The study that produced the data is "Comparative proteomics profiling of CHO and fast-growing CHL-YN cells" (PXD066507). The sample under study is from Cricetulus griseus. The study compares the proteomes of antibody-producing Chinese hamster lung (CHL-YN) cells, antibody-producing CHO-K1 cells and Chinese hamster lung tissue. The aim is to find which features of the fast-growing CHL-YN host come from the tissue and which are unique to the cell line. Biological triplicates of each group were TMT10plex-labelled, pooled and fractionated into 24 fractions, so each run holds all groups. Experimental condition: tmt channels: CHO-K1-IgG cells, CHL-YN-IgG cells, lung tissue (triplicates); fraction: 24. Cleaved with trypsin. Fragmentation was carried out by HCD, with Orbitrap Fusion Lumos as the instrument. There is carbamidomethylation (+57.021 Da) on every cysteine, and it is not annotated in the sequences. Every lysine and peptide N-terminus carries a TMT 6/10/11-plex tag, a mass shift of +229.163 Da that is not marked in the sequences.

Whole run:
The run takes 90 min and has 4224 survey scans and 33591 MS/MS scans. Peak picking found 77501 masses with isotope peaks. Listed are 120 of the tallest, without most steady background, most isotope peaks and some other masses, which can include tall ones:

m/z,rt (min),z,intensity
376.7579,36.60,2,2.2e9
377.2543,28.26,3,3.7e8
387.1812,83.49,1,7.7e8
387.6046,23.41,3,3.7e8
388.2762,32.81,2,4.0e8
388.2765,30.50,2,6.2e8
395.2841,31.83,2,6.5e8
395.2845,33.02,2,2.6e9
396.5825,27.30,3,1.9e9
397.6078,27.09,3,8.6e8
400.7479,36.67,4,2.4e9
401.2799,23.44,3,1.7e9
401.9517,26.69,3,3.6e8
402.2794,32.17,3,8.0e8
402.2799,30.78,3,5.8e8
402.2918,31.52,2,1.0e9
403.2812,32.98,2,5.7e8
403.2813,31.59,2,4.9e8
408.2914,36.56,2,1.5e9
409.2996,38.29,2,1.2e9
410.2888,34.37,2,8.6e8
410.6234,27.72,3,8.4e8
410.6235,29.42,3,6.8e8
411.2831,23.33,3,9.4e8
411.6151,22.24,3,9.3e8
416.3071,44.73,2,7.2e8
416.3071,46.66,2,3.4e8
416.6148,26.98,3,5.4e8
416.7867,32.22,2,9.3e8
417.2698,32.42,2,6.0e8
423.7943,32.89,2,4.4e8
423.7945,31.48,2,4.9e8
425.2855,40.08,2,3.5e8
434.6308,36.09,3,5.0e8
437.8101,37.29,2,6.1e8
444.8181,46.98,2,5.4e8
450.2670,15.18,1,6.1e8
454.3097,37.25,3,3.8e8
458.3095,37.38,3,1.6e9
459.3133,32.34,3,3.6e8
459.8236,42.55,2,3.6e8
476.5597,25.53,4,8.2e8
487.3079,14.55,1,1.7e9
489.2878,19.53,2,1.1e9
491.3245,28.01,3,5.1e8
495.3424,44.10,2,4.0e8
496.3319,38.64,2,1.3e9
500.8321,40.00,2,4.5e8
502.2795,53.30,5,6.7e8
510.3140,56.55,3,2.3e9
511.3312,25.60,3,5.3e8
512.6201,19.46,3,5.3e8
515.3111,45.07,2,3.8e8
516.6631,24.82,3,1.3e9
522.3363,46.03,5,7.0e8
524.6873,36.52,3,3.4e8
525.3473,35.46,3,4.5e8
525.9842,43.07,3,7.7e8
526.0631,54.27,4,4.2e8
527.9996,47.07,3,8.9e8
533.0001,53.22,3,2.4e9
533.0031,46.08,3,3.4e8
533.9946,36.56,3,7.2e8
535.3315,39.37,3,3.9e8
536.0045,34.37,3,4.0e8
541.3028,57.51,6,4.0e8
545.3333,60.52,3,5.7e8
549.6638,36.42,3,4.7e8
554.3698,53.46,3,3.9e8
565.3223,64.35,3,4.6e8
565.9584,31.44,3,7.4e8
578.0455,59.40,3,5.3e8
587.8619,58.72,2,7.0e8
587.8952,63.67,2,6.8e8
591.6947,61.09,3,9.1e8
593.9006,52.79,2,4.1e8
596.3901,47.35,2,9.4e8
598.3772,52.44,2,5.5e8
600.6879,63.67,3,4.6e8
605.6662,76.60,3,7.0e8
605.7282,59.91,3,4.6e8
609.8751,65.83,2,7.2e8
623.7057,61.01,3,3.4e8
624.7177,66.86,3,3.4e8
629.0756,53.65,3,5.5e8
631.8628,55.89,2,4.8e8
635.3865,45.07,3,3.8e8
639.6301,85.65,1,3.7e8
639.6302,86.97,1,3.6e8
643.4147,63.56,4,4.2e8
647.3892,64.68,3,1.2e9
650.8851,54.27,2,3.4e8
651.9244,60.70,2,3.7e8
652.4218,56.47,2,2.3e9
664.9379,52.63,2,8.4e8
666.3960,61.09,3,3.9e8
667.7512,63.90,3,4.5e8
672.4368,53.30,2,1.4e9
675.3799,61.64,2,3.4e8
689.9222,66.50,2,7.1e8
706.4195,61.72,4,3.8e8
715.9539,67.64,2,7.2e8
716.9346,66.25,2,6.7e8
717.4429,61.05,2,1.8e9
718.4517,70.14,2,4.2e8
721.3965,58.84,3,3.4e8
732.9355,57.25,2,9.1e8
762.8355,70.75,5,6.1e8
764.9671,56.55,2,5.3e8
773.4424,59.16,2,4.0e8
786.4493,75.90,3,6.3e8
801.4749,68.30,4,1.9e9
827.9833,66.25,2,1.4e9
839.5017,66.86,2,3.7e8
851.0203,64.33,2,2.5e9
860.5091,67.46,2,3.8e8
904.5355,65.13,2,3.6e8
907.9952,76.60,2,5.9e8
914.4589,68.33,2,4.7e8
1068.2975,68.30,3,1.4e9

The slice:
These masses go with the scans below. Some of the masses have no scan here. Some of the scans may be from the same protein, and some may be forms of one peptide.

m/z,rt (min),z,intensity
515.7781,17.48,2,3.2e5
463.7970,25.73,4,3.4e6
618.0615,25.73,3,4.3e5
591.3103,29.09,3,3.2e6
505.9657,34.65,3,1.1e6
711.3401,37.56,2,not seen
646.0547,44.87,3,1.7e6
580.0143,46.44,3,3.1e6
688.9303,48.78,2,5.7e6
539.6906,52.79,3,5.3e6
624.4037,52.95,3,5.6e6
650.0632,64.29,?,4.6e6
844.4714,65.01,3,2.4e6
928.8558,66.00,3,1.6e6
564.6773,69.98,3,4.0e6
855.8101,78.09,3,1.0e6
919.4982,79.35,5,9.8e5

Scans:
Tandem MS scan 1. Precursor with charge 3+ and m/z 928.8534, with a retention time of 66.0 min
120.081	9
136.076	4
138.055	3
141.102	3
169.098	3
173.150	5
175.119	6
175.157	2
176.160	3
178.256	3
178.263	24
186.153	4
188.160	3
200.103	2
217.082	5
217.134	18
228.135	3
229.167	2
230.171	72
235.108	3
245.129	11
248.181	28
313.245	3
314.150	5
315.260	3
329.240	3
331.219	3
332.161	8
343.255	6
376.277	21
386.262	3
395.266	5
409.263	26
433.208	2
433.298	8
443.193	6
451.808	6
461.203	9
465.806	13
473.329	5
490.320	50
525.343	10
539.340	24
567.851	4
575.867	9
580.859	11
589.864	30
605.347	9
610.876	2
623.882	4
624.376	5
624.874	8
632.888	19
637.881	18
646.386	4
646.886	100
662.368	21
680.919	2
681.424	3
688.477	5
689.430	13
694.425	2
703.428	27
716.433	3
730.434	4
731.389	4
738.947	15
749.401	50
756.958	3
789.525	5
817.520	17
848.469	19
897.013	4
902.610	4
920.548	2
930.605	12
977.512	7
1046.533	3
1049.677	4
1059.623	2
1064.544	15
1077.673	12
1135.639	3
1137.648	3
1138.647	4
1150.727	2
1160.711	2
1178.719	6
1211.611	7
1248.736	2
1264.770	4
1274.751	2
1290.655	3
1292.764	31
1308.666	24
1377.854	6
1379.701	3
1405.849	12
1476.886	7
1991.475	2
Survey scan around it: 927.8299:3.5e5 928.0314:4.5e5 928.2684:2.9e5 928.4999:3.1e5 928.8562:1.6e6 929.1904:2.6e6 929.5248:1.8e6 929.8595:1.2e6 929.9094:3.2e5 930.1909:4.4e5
Fragment matches: 376.277 y1 | 433.298 y2 | 490.320 y3 | 605.347 y4 | 662.368 y5 | 749.401 y6 | 848.469 y7 | 977.512 y8 | 1064.544 y9 | 1211.611 y10 | 1308.666 y11 | 1379.701 y12 | 331.219 b1 | 688.477 b2 | 817.520 b3 | 409.263 b3 2+ | 930.605 b4 | 465.806 b4 2+ | 1077.673 b5 | 539.340 b5 2+ | 1178.719 b6 | 589.864 b6 2+ | 1292.764 b7 | 646.886 b7 2+ | 1405.849 b8 | 703.428 b8 2+ | 1476.886 b9 | 738.947 b9 2+ | 731.389 y6-H2O | 1046.533 y9-H2O | 1290.655 y11-H2O | 1160.711 b6-H2O | 580.859 b6-H2O 2+ | 1274.751 b7-H2O | 637.881 b7-H2O 2+ | 694.425 b8-H2O 2+ | 730.434 b9-NH3 2+ | 789.525 a3 | 902.610 a4 | 1049.677 a5 | 1150.727 a6 | 1264.770 a7 | 1377.854 a8 | 141.102 int. AP-CO | 169.098 int. AP | 217.082 int. SE | 217.134 int. PF-CO | 228.135 int. NL | 235.108 int. FS | 245.129 int. PF | 314.150 int. PFS-H2O | 332.161 int. PFS | 461.203 int. PFSE | 120.081 imm. F | 230.171 tag ion
Peptide call: TKEIFTNLAPFSEVSGDGGK, very high, 99%

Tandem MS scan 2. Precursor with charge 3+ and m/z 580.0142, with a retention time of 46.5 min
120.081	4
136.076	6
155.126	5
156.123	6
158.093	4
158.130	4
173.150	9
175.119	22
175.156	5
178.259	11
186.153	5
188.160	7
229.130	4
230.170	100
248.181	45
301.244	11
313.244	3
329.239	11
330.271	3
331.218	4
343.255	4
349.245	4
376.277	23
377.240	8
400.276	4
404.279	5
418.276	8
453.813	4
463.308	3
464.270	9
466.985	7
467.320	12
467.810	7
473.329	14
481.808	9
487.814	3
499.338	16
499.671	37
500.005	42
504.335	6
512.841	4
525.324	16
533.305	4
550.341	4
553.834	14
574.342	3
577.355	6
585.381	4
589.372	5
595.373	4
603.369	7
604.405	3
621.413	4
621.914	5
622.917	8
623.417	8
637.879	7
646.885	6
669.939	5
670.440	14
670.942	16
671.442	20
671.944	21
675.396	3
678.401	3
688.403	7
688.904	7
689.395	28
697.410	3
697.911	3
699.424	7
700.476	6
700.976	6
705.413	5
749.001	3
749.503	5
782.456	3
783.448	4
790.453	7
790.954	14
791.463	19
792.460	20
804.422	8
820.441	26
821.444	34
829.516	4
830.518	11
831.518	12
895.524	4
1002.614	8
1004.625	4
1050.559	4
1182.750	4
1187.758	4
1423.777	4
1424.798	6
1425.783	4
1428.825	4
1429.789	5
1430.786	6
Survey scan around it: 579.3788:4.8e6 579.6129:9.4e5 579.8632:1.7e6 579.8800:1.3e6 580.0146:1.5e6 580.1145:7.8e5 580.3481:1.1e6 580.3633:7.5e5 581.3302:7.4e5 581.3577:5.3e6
Fragment matches: 175.119 y1 | 533.305 y5 | 689.395 y7 | 804.422 y8 | 1050.559 y10 | 331.218 b1 | 418.276 b3 2+ | 467.810 b4 2+ | 525.324 b5 2+ | 553.834 b6 2+ | 603.369 b7 2+ | 646.885 b8 2+ | 697.410 b9 2+ | 782.456 b11 2+ | 158.093 y1-NH3 | 229.130 y2-NH3 | 637.879 b8-H2O 2+ | 688.403 b9-H2O 2+ | 574.342 parent-NH3 3+ | 120.081 imm. F | 230.170 tag ion | 688.904 b9-H2O 2+ 13C | 697.911 b9 2+ 13C
Peptide call: TKFVDGVSTVAR, very high, 99%

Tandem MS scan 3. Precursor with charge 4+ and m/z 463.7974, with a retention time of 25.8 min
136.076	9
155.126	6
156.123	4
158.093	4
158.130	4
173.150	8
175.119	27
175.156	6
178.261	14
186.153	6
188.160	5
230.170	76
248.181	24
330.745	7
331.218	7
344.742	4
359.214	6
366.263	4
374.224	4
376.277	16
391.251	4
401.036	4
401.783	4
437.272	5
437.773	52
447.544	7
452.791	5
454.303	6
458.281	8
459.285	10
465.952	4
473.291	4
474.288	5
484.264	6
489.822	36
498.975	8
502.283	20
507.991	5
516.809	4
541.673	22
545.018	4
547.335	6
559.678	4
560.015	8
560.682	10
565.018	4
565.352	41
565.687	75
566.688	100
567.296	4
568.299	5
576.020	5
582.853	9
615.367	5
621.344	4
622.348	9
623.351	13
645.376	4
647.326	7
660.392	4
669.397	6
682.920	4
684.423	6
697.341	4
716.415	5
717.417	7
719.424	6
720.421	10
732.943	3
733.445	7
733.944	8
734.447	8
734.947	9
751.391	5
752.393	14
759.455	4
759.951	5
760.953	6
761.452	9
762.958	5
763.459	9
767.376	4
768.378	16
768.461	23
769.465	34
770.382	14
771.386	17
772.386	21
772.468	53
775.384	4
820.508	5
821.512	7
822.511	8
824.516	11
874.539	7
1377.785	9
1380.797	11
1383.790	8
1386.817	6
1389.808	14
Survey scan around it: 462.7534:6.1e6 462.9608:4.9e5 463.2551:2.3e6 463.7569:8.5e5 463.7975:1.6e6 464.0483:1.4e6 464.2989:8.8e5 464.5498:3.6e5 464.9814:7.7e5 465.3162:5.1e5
Fragment matches: 376.277 y1 | 454.303 y4 2+ | 489.822 y5 2+ | 547.335 y6 2+ | 582.853 y7 2+ | 507.991 y8 3+ | 331.218 b1 | 344.742 b2 2+ | 874.539 b4 | 437.773 b4 2+ | 473.291 b5 2+ | 516.809 b6 2+ | 401.783 y3-H2O 2+ | 230.170 tag ion
Peptide call: TKADASSKK, high, 90%

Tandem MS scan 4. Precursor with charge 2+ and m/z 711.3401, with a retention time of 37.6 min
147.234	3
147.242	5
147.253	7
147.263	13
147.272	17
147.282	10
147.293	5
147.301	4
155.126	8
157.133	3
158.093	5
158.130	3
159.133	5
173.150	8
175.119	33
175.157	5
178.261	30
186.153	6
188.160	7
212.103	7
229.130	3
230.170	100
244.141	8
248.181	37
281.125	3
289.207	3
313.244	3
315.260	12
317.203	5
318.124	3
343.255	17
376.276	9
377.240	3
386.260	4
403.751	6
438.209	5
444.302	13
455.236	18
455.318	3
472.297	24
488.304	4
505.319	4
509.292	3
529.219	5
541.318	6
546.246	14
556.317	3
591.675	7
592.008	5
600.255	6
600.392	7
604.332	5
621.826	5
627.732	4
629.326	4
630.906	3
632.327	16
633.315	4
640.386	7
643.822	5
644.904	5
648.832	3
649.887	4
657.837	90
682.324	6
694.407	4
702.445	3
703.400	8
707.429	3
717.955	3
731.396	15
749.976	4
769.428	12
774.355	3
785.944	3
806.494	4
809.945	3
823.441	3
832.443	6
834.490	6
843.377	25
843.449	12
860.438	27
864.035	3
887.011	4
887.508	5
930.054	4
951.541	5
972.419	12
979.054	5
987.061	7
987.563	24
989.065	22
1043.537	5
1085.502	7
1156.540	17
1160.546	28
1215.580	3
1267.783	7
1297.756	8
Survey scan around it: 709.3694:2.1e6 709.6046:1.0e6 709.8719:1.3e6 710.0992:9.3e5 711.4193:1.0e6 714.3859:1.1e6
Fragment matches: none
Peptide call: no confident match

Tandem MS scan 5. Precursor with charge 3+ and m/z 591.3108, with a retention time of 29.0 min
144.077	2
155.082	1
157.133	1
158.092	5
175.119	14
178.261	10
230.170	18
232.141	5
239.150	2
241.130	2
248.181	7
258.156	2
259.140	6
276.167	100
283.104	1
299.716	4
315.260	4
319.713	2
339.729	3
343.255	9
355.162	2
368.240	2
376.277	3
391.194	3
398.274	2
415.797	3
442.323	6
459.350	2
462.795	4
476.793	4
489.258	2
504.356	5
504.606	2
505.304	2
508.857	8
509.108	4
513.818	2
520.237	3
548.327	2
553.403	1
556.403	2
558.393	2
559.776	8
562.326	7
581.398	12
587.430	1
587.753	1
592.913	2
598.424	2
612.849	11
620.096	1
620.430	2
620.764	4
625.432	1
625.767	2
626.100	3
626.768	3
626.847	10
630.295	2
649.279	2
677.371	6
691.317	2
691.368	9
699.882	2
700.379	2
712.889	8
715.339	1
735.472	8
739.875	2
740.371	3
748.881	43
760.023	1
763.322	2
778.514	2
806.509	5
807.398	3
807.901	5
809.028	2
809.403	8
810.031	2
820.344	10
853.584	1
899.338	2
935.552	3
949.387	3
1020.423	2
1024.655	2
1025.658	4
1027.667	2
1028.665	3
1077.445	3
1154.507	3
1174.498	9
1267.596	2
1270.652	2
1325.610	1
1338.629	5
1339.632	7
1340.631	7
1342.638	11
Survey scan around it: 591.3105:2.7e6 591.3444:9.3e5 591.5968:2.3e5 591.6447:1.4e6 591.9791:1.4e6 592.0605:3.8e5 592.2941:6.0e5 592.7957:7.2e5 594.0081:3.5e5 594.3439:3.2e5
Fragment matches: 175.119 y1 | 276.167 y2 | 391.194 y3 | 520.237 y4 | 649.279 y5 | 763.322 y6 | 820.344 y7 | 949.387 y8 | 1020.423 y9 | 1077.445 y10 | 1174.498 y11 | 587.753 y11 2+ | 715.339 y13 2+ | 343.255 b1 | 442.323 b2 | 598.424 b3 | 299.716 b3 2+ | 476.793 b7 2+ | 505.304 b8 2+ | 562.326 b9 2+ | 626.847 b10 2+ | 691.368 b11 2+ | 748.881 b12 2+ | 158.092 y1-NH3 | 258.156 y2-H2O | 259.140 y2-NH3 | 581.398 b3-NH3 | 339.729 b4-NH3 2+ | 735.472 b5-NH3 | 368.240 b5-NH3 2+ | 806.509 b6-NH3 | 935.552 b7-NH3 | 739.875 b12-H2O 2+ | 740.371 b12-NH3 2+ | 315.260 a1 | 155.082 int. PG | 355.162 int. PGAE | 230.170 tag ion
Peptide call: IVRPGAEGNEEDTR, very high, 99%

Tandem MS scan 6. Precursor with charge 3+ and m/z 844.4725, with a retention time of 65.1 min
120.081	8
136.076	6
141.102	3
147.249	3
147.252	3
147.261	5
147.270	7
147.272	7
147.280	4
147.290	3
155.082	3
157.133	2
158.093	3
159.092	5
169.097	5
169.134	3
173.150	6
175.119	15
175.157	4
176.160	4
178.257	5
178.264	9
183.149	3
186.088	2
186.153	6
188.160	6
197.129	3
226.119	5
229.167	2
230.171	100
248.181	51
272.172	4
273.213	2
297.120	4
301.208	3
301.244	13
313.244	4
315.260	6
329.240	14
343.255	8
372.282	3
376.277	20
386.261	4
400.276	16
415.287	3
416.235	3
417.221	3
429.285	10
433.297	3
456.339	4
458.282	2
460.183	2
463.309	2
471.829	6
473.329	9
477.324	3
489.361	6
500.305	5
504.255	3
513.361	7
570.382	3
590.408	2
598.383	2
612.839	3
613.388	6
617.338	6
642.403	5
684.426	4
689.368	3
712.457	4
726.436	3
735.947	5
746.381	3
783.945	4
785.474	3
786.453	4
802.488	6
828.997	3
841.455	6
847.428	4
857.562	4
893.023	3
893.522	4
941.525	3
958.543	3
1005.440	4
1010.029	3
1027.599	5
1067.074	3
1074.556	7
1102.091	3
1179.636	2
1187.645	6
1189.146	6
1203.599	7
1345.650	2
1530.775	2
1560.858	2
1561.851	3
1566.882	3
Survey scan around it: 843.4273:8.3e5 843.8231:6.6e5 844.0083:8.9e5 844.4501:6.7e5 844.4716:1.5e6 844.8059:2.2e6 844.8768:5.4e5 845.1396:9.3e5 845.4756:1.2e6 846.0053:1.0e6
Fragment matches: 175.119 y1 | 417.221 y4 | 504.255 y5 | 617.338 y6 | 746.381 y7 | 847.428 y8 | 1074.556 y10 | 1203.599 y11 | 1560.858 y12 | 1010.029 y16 2+ | 1102.091 y18 2+ | 329.240 b1 | 400.276 b2 | 513.361 b3 | 570.382 b4 | 684.426 b5 | 785.474 b6 | 786.453 b10 2+ | 893.522 b12 2+ | 158.093 y1-NH3 | 301.244 a1 | 372.282 a2 | 159.092 imm. W | 230.171 tag ion | 1561.851 y12 13C
Peptide call: VALGNTWKENLTELSGGQR, very high, 99%

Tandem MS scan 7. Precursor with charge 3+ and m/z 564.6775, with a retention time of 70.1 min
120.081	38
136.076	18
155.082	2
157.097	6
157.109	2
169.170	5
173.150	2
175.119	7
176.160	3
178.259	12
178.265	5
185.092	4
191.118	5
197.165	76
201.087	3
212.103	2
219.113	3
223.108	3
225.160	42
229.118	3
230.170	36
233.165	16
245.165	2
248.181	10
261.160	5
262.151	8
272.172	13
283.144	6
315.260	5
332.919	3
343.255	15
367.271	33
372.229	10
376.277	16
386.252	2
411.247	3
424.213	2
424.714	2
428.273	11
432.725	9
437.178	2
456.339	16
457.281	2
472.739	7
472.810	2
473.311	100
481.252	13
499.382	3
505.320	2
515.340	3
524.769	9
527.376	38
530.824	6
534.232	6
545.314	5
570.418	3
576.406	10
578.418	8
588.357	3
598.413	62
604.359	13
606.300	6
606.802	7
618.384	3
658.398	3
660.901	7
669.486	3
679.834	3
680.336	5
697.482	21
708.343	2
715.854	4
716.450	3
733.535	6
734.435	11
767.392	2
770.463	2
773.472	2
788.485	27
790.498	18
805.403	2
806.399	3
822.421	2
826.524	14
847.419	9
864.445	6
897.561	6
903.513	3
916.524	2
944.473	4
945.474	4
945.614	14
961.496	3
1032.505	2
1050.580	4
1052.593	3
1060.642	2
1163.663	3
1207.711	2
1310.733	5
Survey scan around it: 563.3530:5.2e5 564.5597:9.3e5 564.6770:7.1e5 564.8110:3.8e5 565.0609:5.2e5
Fragment matches: none
Peptide call: not identified
Part of the spectrum fits: LLAAVEAFYSPPSHDRPR, 4+, precursor 564.56. Ions: 175.119 y1 | 272.172 y2 | 428.273 y3 | 456.339 b2 | 527.376 b3 | 598.413 b4 | 697.482 b5 | 767.392 y6 | 826.524 b6 | 864.445 y7 | 897.561 b7 | 961.496 y8

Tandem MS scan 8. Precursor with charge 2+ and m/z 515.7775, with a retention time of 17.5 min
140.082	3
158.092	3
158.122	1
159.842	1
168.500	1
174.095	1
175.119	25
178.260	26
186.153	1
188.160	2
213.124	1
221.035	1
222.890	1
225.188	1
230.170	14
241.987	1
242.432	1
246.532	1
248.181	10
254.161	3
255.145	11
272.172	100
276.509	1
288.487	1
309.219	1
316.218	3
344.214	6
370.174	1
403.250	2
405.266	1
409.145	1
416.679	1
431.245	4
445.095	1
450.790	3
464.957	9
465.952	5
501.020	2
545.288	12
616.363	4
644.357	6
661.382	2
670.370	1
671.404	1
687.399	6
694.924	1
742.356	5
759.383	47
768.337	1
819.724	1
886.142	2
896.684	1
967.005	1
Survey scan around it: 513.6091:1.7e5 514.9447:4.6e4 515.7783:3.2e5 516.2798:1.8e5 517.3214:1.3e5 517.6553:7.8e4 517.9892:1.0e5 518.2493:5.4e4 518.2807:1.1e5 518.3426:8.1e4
Fragment matches: 175.119 y1 | 272.172 y2 | 344.214 b1 | 431.245 b2 | 545.288 b3 | 644.357 b4 | 759.383 b5 | 158.092 y1-NH3 | 254.161 y2-H2O | 255.145 y2-NH3 | 370.174 y3-NH3 | 742.356 b5-NH3 | 316.218 a1 | 403.250 a2 | 616.363 a4 | 230.170 tag ion
Peptide call: NSNVDPR, high, 90%

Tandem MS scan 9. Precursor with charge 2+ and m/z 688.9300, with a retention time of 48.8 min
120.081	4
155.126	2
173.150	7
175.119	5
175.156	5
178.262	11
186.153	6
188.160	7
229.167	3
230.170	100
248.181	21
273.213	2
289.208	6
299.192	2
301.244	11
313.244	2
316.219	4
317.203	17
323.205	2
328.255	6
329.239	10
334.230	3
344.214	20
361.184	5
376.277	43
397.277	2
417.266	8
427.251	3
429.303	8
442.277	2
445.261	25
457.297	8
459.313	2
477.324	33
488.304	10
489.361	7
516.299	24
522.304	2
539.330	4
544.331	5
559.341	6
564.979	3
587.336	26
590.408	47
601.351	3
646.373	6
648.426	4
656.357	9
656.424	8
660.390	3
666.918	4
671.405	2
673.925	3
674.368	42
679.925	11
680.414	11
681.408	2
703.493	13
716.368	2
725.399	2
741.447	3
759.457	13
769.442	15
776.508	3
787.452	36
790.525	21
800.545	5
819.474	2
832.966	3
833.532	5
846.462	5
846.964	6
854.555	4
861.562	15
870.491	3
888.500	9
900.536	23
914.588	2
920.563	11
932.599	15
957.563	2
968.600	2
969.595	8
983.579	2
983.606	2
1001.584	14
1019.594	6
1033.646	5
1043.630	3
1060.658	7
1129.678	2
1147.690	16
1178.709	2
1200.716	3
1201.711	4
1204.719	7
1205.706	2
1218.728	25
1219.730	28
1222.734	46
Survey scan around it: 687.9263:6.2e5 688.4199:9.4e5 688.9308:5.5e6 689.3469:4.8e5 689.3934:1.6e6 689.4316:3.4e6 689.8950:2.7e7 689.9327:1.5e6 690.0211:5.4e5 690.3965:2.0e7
Fragment matches: 376.277 y1 | 477.324 y2 | 590.408 y3 | 703.493 y4 | 790.525 y5 | 861.562 y6 | 932.599 y7 | 1060.658 y8 | 317.203 b1 | 445.261 b2 | 516.299 b3 | 587.336 b4 | 674.368 b5 | 787.452 b6 | 900.536 b7 | 1001.584 b8 | 459.313 y2-H2O | 914.588 y7-H2O | 1043.630 y8-NH3 | 427.251 b2-H2O | 656.357 b5-H2O | 769.442 b6-H2O | 983.579 b8-H2O | 289.208 a1 | 417.266 a2 | 488.304 a3 | 559.341 a4 | 646.373 a5 | 759.457 a6 | 679.925 parent-H2O 2+ | 680.414 parent-NH3 2+ | 230.170 tag ion
Peptide call: SQAASILTK, very high, 99%

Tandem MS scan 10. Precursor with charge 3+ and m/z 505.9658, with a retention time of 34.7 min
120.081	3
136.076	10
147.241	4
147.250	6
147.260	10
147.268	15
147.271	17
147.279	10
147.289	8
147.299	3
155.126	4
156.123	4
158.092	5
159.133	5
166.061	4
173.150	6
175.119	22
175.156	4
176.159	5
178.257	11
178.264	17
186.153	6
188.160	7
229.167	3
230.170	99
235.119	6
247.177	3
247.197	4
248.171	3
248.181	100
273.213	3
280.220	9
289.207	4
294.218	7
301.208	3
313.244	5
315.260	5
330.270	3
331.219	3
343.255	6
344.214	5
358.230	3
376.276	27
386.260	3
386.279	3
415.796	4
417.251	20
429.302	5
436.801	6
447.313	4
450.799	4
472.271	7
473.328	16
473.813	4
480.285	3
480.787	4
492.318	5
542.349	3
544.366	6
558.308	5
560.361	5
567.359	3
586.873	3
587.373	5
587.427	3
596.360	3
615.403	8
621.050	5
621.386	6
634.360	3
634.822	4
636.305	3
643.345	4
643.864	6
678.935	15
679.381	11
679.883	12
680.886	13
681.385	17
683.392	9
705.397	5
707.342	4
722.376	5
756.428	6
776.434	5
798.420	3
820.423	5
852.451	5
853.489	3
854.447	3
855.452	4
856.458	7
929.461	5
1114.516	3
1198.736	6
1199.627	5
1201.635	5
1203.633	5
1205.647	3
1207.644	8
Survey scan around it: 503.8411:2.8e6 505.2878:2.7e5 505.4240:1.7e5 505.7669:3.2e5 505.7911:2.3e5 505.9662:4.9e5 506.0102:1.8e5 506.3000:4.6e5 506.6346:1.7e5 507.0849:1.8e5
Fragment matches: 376.276 y1 | 596.360 y3 | 683.392 y4 | 798.420 y5 | 929.461 y6 | 587.427 b1 | 294.218 b1 2+ | 417.251 b3 2+ | 136.076 imm. Y | 230.170 tag ion
Peptide call: KMDSGYK, high, 90%

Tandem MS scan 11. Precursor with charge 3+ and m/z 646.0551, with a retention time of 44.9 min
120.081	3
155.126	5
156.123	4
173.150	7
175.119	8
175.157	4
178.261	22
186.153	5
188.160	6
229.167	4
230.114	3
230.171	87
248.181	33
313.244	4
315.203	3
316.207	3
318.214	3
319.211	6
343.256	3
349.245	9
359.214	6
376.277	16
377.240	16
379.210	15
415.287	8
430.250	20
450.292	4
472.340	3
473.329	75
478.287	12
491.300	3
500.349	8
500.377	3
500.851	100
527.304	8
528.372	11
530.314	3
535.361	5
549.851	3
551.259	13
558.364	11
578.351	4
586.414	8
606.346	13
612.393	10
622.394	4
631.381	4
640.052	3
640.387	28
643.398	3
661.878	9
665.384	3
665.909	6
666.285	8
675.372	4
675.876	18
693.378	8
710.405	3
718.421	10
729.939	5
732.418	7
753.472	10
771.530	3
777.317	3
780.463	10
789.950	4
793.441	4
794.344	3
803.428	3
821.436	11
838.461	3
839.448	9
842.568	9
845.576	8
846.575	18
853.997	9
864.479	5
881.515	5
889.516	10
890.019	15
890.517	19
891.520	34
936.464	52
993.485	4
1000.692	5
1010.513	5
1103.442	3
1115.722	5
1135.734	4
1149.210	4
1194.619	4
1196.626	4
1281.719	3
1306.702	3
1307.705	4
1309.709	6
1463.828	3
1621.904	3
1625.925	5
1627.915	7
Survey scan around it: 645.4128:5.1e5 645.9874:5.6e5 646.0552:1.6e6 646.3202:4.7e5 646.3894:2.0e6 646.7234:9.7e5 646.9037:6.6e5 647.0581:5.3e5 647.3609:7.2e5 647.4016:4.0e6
Fragment matches: 376.277 y1 | 473.329 y2 | 586.414 y3 | 472.340 y4 2+ | 1000.692 y5 | 500.851 y5 2+ | 1115.722 y6 | 558.364 y6 2+ | 622.394 y7 2+ | 665.909 y8 2+ | 729.939 y9 2+ | 780.463 y10 2+ | 377.240 b1 | 478.287 b2 | 606.346 b3 | 693.378 b4 | 821.436 b5 | 936.464 b6 | 993.485 b7 | 675.876 b8 2+ | 1463.828 b9 | 732.418 b9 2+ | 549.851 y6-NH3 2+ | 675.372 b4-H2O | 803.428 b5-H2O | 349.245 a1 | 450.292 a2 | 578.351 a3 | 665.384 a4 | 793.441 a5 | 640.052 parent-H2O 3+ | 230.114 int. TQ | 415.287 int. GK | 528.372 int. GKI | 530.314 int. N(+0.98)GK | 643.398 int. N(+0.98)GKI | 120.081 imm. F | 230.171 tag ion
Peptide call: FTQSQN(+0.98)GKIPK, very high, 99%

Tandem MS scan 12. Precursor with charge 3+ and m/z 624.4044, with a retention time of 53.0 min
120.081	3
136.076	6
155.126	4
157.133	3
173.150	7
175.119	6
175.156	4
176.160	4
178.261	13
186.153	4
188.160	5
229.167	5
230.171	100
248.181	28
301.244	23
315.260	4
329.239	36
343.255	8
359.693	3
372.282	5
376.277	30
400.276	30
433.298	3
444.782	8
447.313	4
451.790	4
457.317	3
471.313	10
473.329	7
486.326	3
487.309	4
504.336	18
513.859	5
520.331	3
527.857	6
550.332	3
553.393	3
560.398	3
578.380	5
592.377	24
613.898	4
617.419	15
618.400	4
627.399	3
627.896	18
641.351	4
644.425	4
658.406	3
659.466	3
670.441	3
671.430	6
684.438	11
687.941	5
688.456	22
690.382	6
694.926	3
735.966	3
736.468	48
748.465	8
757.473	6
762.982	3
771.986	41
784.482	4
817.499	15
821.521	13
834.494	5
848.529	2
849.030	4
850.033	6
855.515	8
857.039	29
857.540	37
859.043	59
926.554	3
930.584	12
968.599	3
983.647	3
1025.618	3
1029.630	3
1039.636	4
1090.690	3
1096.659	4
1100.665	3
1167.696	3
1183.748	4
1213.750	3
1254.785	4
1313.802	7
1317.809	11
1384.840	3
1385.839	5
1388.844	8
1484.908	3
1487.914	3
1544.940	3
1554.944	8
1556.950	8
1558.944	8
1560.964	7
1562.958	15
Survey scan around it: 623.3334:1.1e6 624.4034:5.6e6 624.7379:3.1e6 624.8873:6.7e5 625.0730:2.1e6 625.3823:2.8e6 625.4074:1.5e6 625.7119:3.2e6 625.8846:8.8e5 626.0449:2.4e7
Fragment matches: 376.277 y1 | 504.336 y2 | 617.419 y3 | 688.456 y4 | 817.499 y5 | 930.584 y6 | 644.425 y7 2+ | 687.941 y8 2+ | 736.468 y9 2+ | 771.986 y10 2+ | 329.239 b1 | 400.276 b2 | 471.313 b5 2+ | 527.857 b6 2+ | 1183.748 b7 | 592.377 b7 2+ | 1254.785 b8 | 627.896 b8 2+ | 684.438 b9 2+ | 748.465 b10 2+ | 486.326 y2-H2O | 487.309 y2-NH3 | 671.430 y4-NH3 | 762.982 y10-H2O 2+ | 301.244 a1 | 372.282 a2 | 618.400 parent-H2O 3+ | 784.482 int. PSKLE | 855.515 int. PSKLEA | 230.171 tag ion
Peptide call: VAPSKLEALQK, very high, 99%

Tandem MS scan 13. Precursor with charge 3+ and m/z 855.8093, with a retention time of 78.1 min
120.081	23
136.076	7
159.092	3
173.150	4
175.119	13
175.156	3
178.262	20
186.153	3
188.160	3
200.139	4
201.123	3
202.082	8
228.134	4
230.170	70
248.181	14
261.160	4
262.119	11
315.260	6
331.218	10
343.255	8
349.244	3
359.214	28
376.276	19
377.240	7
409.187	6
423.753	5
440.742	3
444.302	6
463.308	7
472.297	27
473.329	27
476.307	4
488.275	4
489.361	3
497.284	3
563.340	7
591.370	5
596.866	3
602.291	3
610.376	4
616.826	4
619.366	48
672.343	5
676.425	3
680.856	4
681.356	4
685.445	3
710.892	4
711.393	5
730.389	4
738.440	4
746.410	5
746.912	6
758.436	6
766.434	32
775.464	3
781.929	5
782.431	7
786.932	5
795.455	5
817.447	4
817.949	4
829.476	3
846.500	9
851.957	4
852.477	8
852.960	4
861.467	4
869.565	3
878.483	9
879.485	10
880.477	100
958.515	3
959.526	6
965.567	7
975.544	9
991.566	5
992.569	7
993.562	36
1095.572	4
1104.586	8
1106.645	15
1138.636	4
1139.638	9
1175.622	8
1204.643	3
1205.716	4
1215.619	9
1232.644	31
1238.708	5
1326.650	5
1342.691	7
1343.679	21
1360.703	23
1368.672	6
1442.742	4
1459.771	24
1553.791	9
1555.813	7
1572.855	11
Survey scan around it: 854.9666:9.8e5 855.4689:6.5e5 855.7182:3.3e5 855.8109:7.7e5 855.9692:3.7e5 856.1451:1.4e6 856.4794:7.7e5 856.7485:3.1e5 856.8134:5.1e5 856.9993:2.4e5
Fragment matches: 175.119 y1 | 775.464 y4 | 846.500 y5 | 423.753 y5 2+ | 975.544 y6 | 488.275 y6 2+ | 1104.586 y7 | 1175.622 y8 | 1232.644 y9 | 616.826 y9 2+ | 1360.703 y10 | 680.856 y10 2+ | 1459.771 y11 | 730.389 y11 2+ | 1572.855 y12 | 786.932 y12 2+ | 359.214 b1 | 472.297 b2 | 619.366 b3 | 766.434 b4 | 880.477 b5 | 993.562 b6 | 1106.645 b7 | 1205.716 b8 | 758.436 y4-NH3 | 829.476 y5-NH3 | 958.515 y6-NH3 | 1215.619 y9-NH3 | 1342.691 y10-H2O | 1343.679 y10-NH3 | 672.343 y10-NH3 2+ | 1442.742 y11-NH3 | 444.302 a2 | 591.370 a3 | 738.440 a4 | 852.477 a5 | 965.567 a6 | 200.139 int. NI-CO | 228.134 int. NI | 261.160 int. IF | 262.119 int. FN | 409.187 int. FFN | 120.081 imm. F | 230.170 tag ion | 681.356 y10 2+ 13C
Peptide call: EIFFNILVQGAEEANKER, very high, 99%

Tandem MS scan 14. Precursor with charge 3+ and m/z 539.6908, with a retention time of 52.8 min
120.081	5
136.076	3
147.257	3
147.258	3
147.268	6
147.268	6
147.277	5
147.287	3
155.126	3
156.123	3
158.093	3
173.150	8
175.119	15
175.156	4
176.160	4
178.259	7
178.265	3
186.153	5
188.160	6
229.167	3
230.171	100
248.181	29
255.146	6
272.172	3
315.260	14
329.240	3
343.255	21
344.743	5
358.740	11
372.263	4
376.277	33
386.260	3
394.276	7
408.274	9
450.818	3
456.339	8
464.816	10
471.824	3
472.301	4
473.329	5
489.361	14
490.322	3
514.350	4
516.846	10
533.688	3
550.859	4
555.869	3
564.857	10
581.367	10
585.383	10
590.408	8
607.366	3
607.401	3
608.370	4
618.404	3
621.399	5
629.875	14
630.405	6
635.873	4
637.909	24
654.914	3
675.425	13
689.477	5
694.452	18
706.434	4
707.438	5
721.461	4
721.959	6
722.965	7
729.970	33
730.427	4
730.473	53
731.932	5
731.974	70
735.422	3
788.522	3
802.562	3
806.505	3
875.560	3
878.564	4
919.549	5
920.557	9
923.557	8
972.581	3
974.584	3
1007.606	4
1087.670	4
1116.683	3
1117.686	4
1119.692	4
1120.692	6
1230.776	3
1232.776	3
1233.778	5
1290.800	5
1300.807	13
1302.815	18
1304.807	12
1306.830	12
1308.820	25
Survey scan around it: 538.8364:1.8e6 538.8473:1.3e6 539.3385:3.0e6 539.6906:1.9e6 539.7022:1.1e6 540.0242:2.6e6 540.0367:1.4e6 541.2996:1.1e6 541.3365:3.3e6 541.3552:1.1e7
Fragment matches: 376.277 y1 | 489.361 y2 | 618.404 y3 | 675.425 y4 | 516.846 y5 2+ | 581.367 y6 2+ | 637.909 y7 2+ | 343.255 b1 | 456.339 b2 | 585.383 b3 | 471.824 b4 2+ | 564.857 b6 2+ | 621.399 b7 2+ | 315.260 a1 | 533.688 parent-H2O 3+ | 230.171 tag ion
Peptide call: LLEKGELK, very high, 99%

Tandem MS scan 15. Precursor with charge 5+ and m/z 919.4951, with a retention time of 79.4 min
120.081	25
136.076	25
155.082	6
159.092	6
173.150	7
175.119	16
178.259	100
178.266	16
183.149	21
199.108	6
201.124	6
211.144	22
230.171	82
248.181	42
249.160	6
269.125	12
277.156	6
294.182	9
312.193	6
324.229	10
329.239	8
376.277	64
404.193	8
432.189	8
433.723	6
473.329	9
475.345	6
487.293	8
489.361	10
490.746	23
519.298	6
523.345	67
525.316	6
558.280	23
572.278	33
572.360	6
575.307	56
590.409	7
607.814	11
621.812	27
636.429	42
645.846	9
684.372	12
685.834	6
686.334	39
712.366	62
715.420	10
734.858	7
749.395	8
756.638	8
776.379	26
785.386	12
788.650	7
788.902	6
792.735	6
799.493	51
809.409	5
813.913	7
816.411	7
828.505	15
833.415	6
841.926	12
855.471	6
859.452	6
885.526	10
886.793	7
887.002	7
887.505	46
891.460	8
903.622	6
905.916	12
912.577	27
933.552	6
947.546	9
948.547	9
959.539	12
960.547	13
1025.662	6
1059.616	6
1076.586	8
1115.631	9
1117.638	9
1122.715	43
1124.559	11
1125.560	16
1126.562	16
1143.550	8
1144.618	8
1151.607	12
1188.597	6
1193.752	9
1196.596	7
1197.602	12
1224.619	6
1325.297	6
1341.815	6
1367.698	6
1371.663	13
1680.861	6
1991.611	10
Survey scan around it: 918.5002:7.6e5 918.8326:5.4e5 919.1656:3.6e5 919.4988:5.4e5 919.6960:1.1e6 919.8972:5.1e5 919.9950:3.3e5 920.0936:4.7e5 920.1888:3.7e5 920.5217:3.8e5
Fragment matches: 376.277 y1 | 523.345 y2 | 636.429 y3 | 799.493 y4 | 912.577 y5 | 1025.662 y6 | 1122.715 y7 | 1193.752 y8 | 329.239 b1 | 575.307 b3 | 712.366 b4 | 433.723 b6 2+ | 490.746 b7 2+ | 1143.550 b8 | 572.278 b8 2+ | 621.812 b9 2+ | 1371.663 b10 | 686.334 b10 2+ | 734.858 b11 2+ | 785.386 b12 2+ | 841.926 b13 2+ | 891.460 b14 2+ | 1188.597 b20 2+ | 792.735 b20 3+ | 816.411 b21 3+ | 959.539 y14-H2O 2+ | 776.379 b12-H2O 2+ | 833.415 b13-NH3 2+ | 684.372 a4 | 155.082 int. PG | 183.149 int. PI-CO | 199.108 int. PT | 201.124 int. VT | 211.144 int. PI | 249.160 int. LY-CO | 269.125 int. PGN | 277.156 int. LY | 294.182 int. PTI-H2O | 312.193 int. PTI | 324.229 int. PIL | 432.189 int. PGNY | 487.293 int. PILY | 120.081 imm. F | 136.076 imm. Y | 230.171 tag ion
Peptide call: VMDHPGNYVEPTIVTGLAHDAPIVHEETFAPILYIFK picked at isotope +1, very high, 99%

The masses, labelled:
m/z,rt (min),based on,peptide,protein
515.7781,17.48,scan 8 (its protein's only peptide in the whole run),NSNVDPR,Cdc37l1 (rests on one peptide)
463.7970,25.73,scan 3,TKADASSKK,Smc2
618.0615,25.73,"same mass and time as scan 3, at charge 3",TKADASSKK,Smc2
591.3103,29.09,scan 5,IVRPGAEGNEEDTR,Os9
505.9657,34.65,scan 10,KMDSGYK,Smc2
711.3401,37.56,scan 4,unknown,-
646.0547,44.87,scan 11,FTQSQN(+0.98)GKIPK,Smc2
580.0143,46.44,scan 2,TKFVDGVSTVAR,Smc2
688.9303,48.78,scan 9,SQAASILTK,Smc2
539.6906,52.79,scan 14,LLEKGELK,Smc2
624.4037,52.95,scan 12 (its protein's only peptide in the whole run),VAPSKLEALQK,Negative elongation factor complex member B (A0A8C2M7C9) (rests on one peptide)
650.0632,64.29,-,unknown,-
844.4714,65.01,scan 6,VALGNTWKENLTELSGGQR,Smc2
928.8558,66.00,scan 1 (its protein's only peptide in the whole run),TKEIFTNLAPFSEVSGDGGK,Protein FAM45A-like protein (A0A061IBF8) (rests on one peptide)
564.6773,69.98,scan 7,unknown,-
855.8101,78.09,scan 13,EIFFNILVQGAEEANKER,Os9
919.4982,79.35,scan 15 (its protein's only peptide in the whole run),VMDHPGNYVEPTIVTGLAHDAPIVHEETFAPILYIFK picked at isotope +1,Aldh7a1 (rests on one peptide)

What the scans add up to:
- Scans 2, 3, 6, 9, 10, 11 and 14: 7 peptides of Structural maintenance of chromosomes protein (Smc2, A0A9J7JAN7). These scans cover residues 439-445, 563-570, 669-677, 803-811, 1072-1090 and 1159-1181 of its 1191 residues.
- Scans 5 and 13: 2 peptides of Endoplasmic reticulum lectin (Os9, A0A9J7H8W3). These scans cover residues 653-666 and 678-695 of its 725 residues.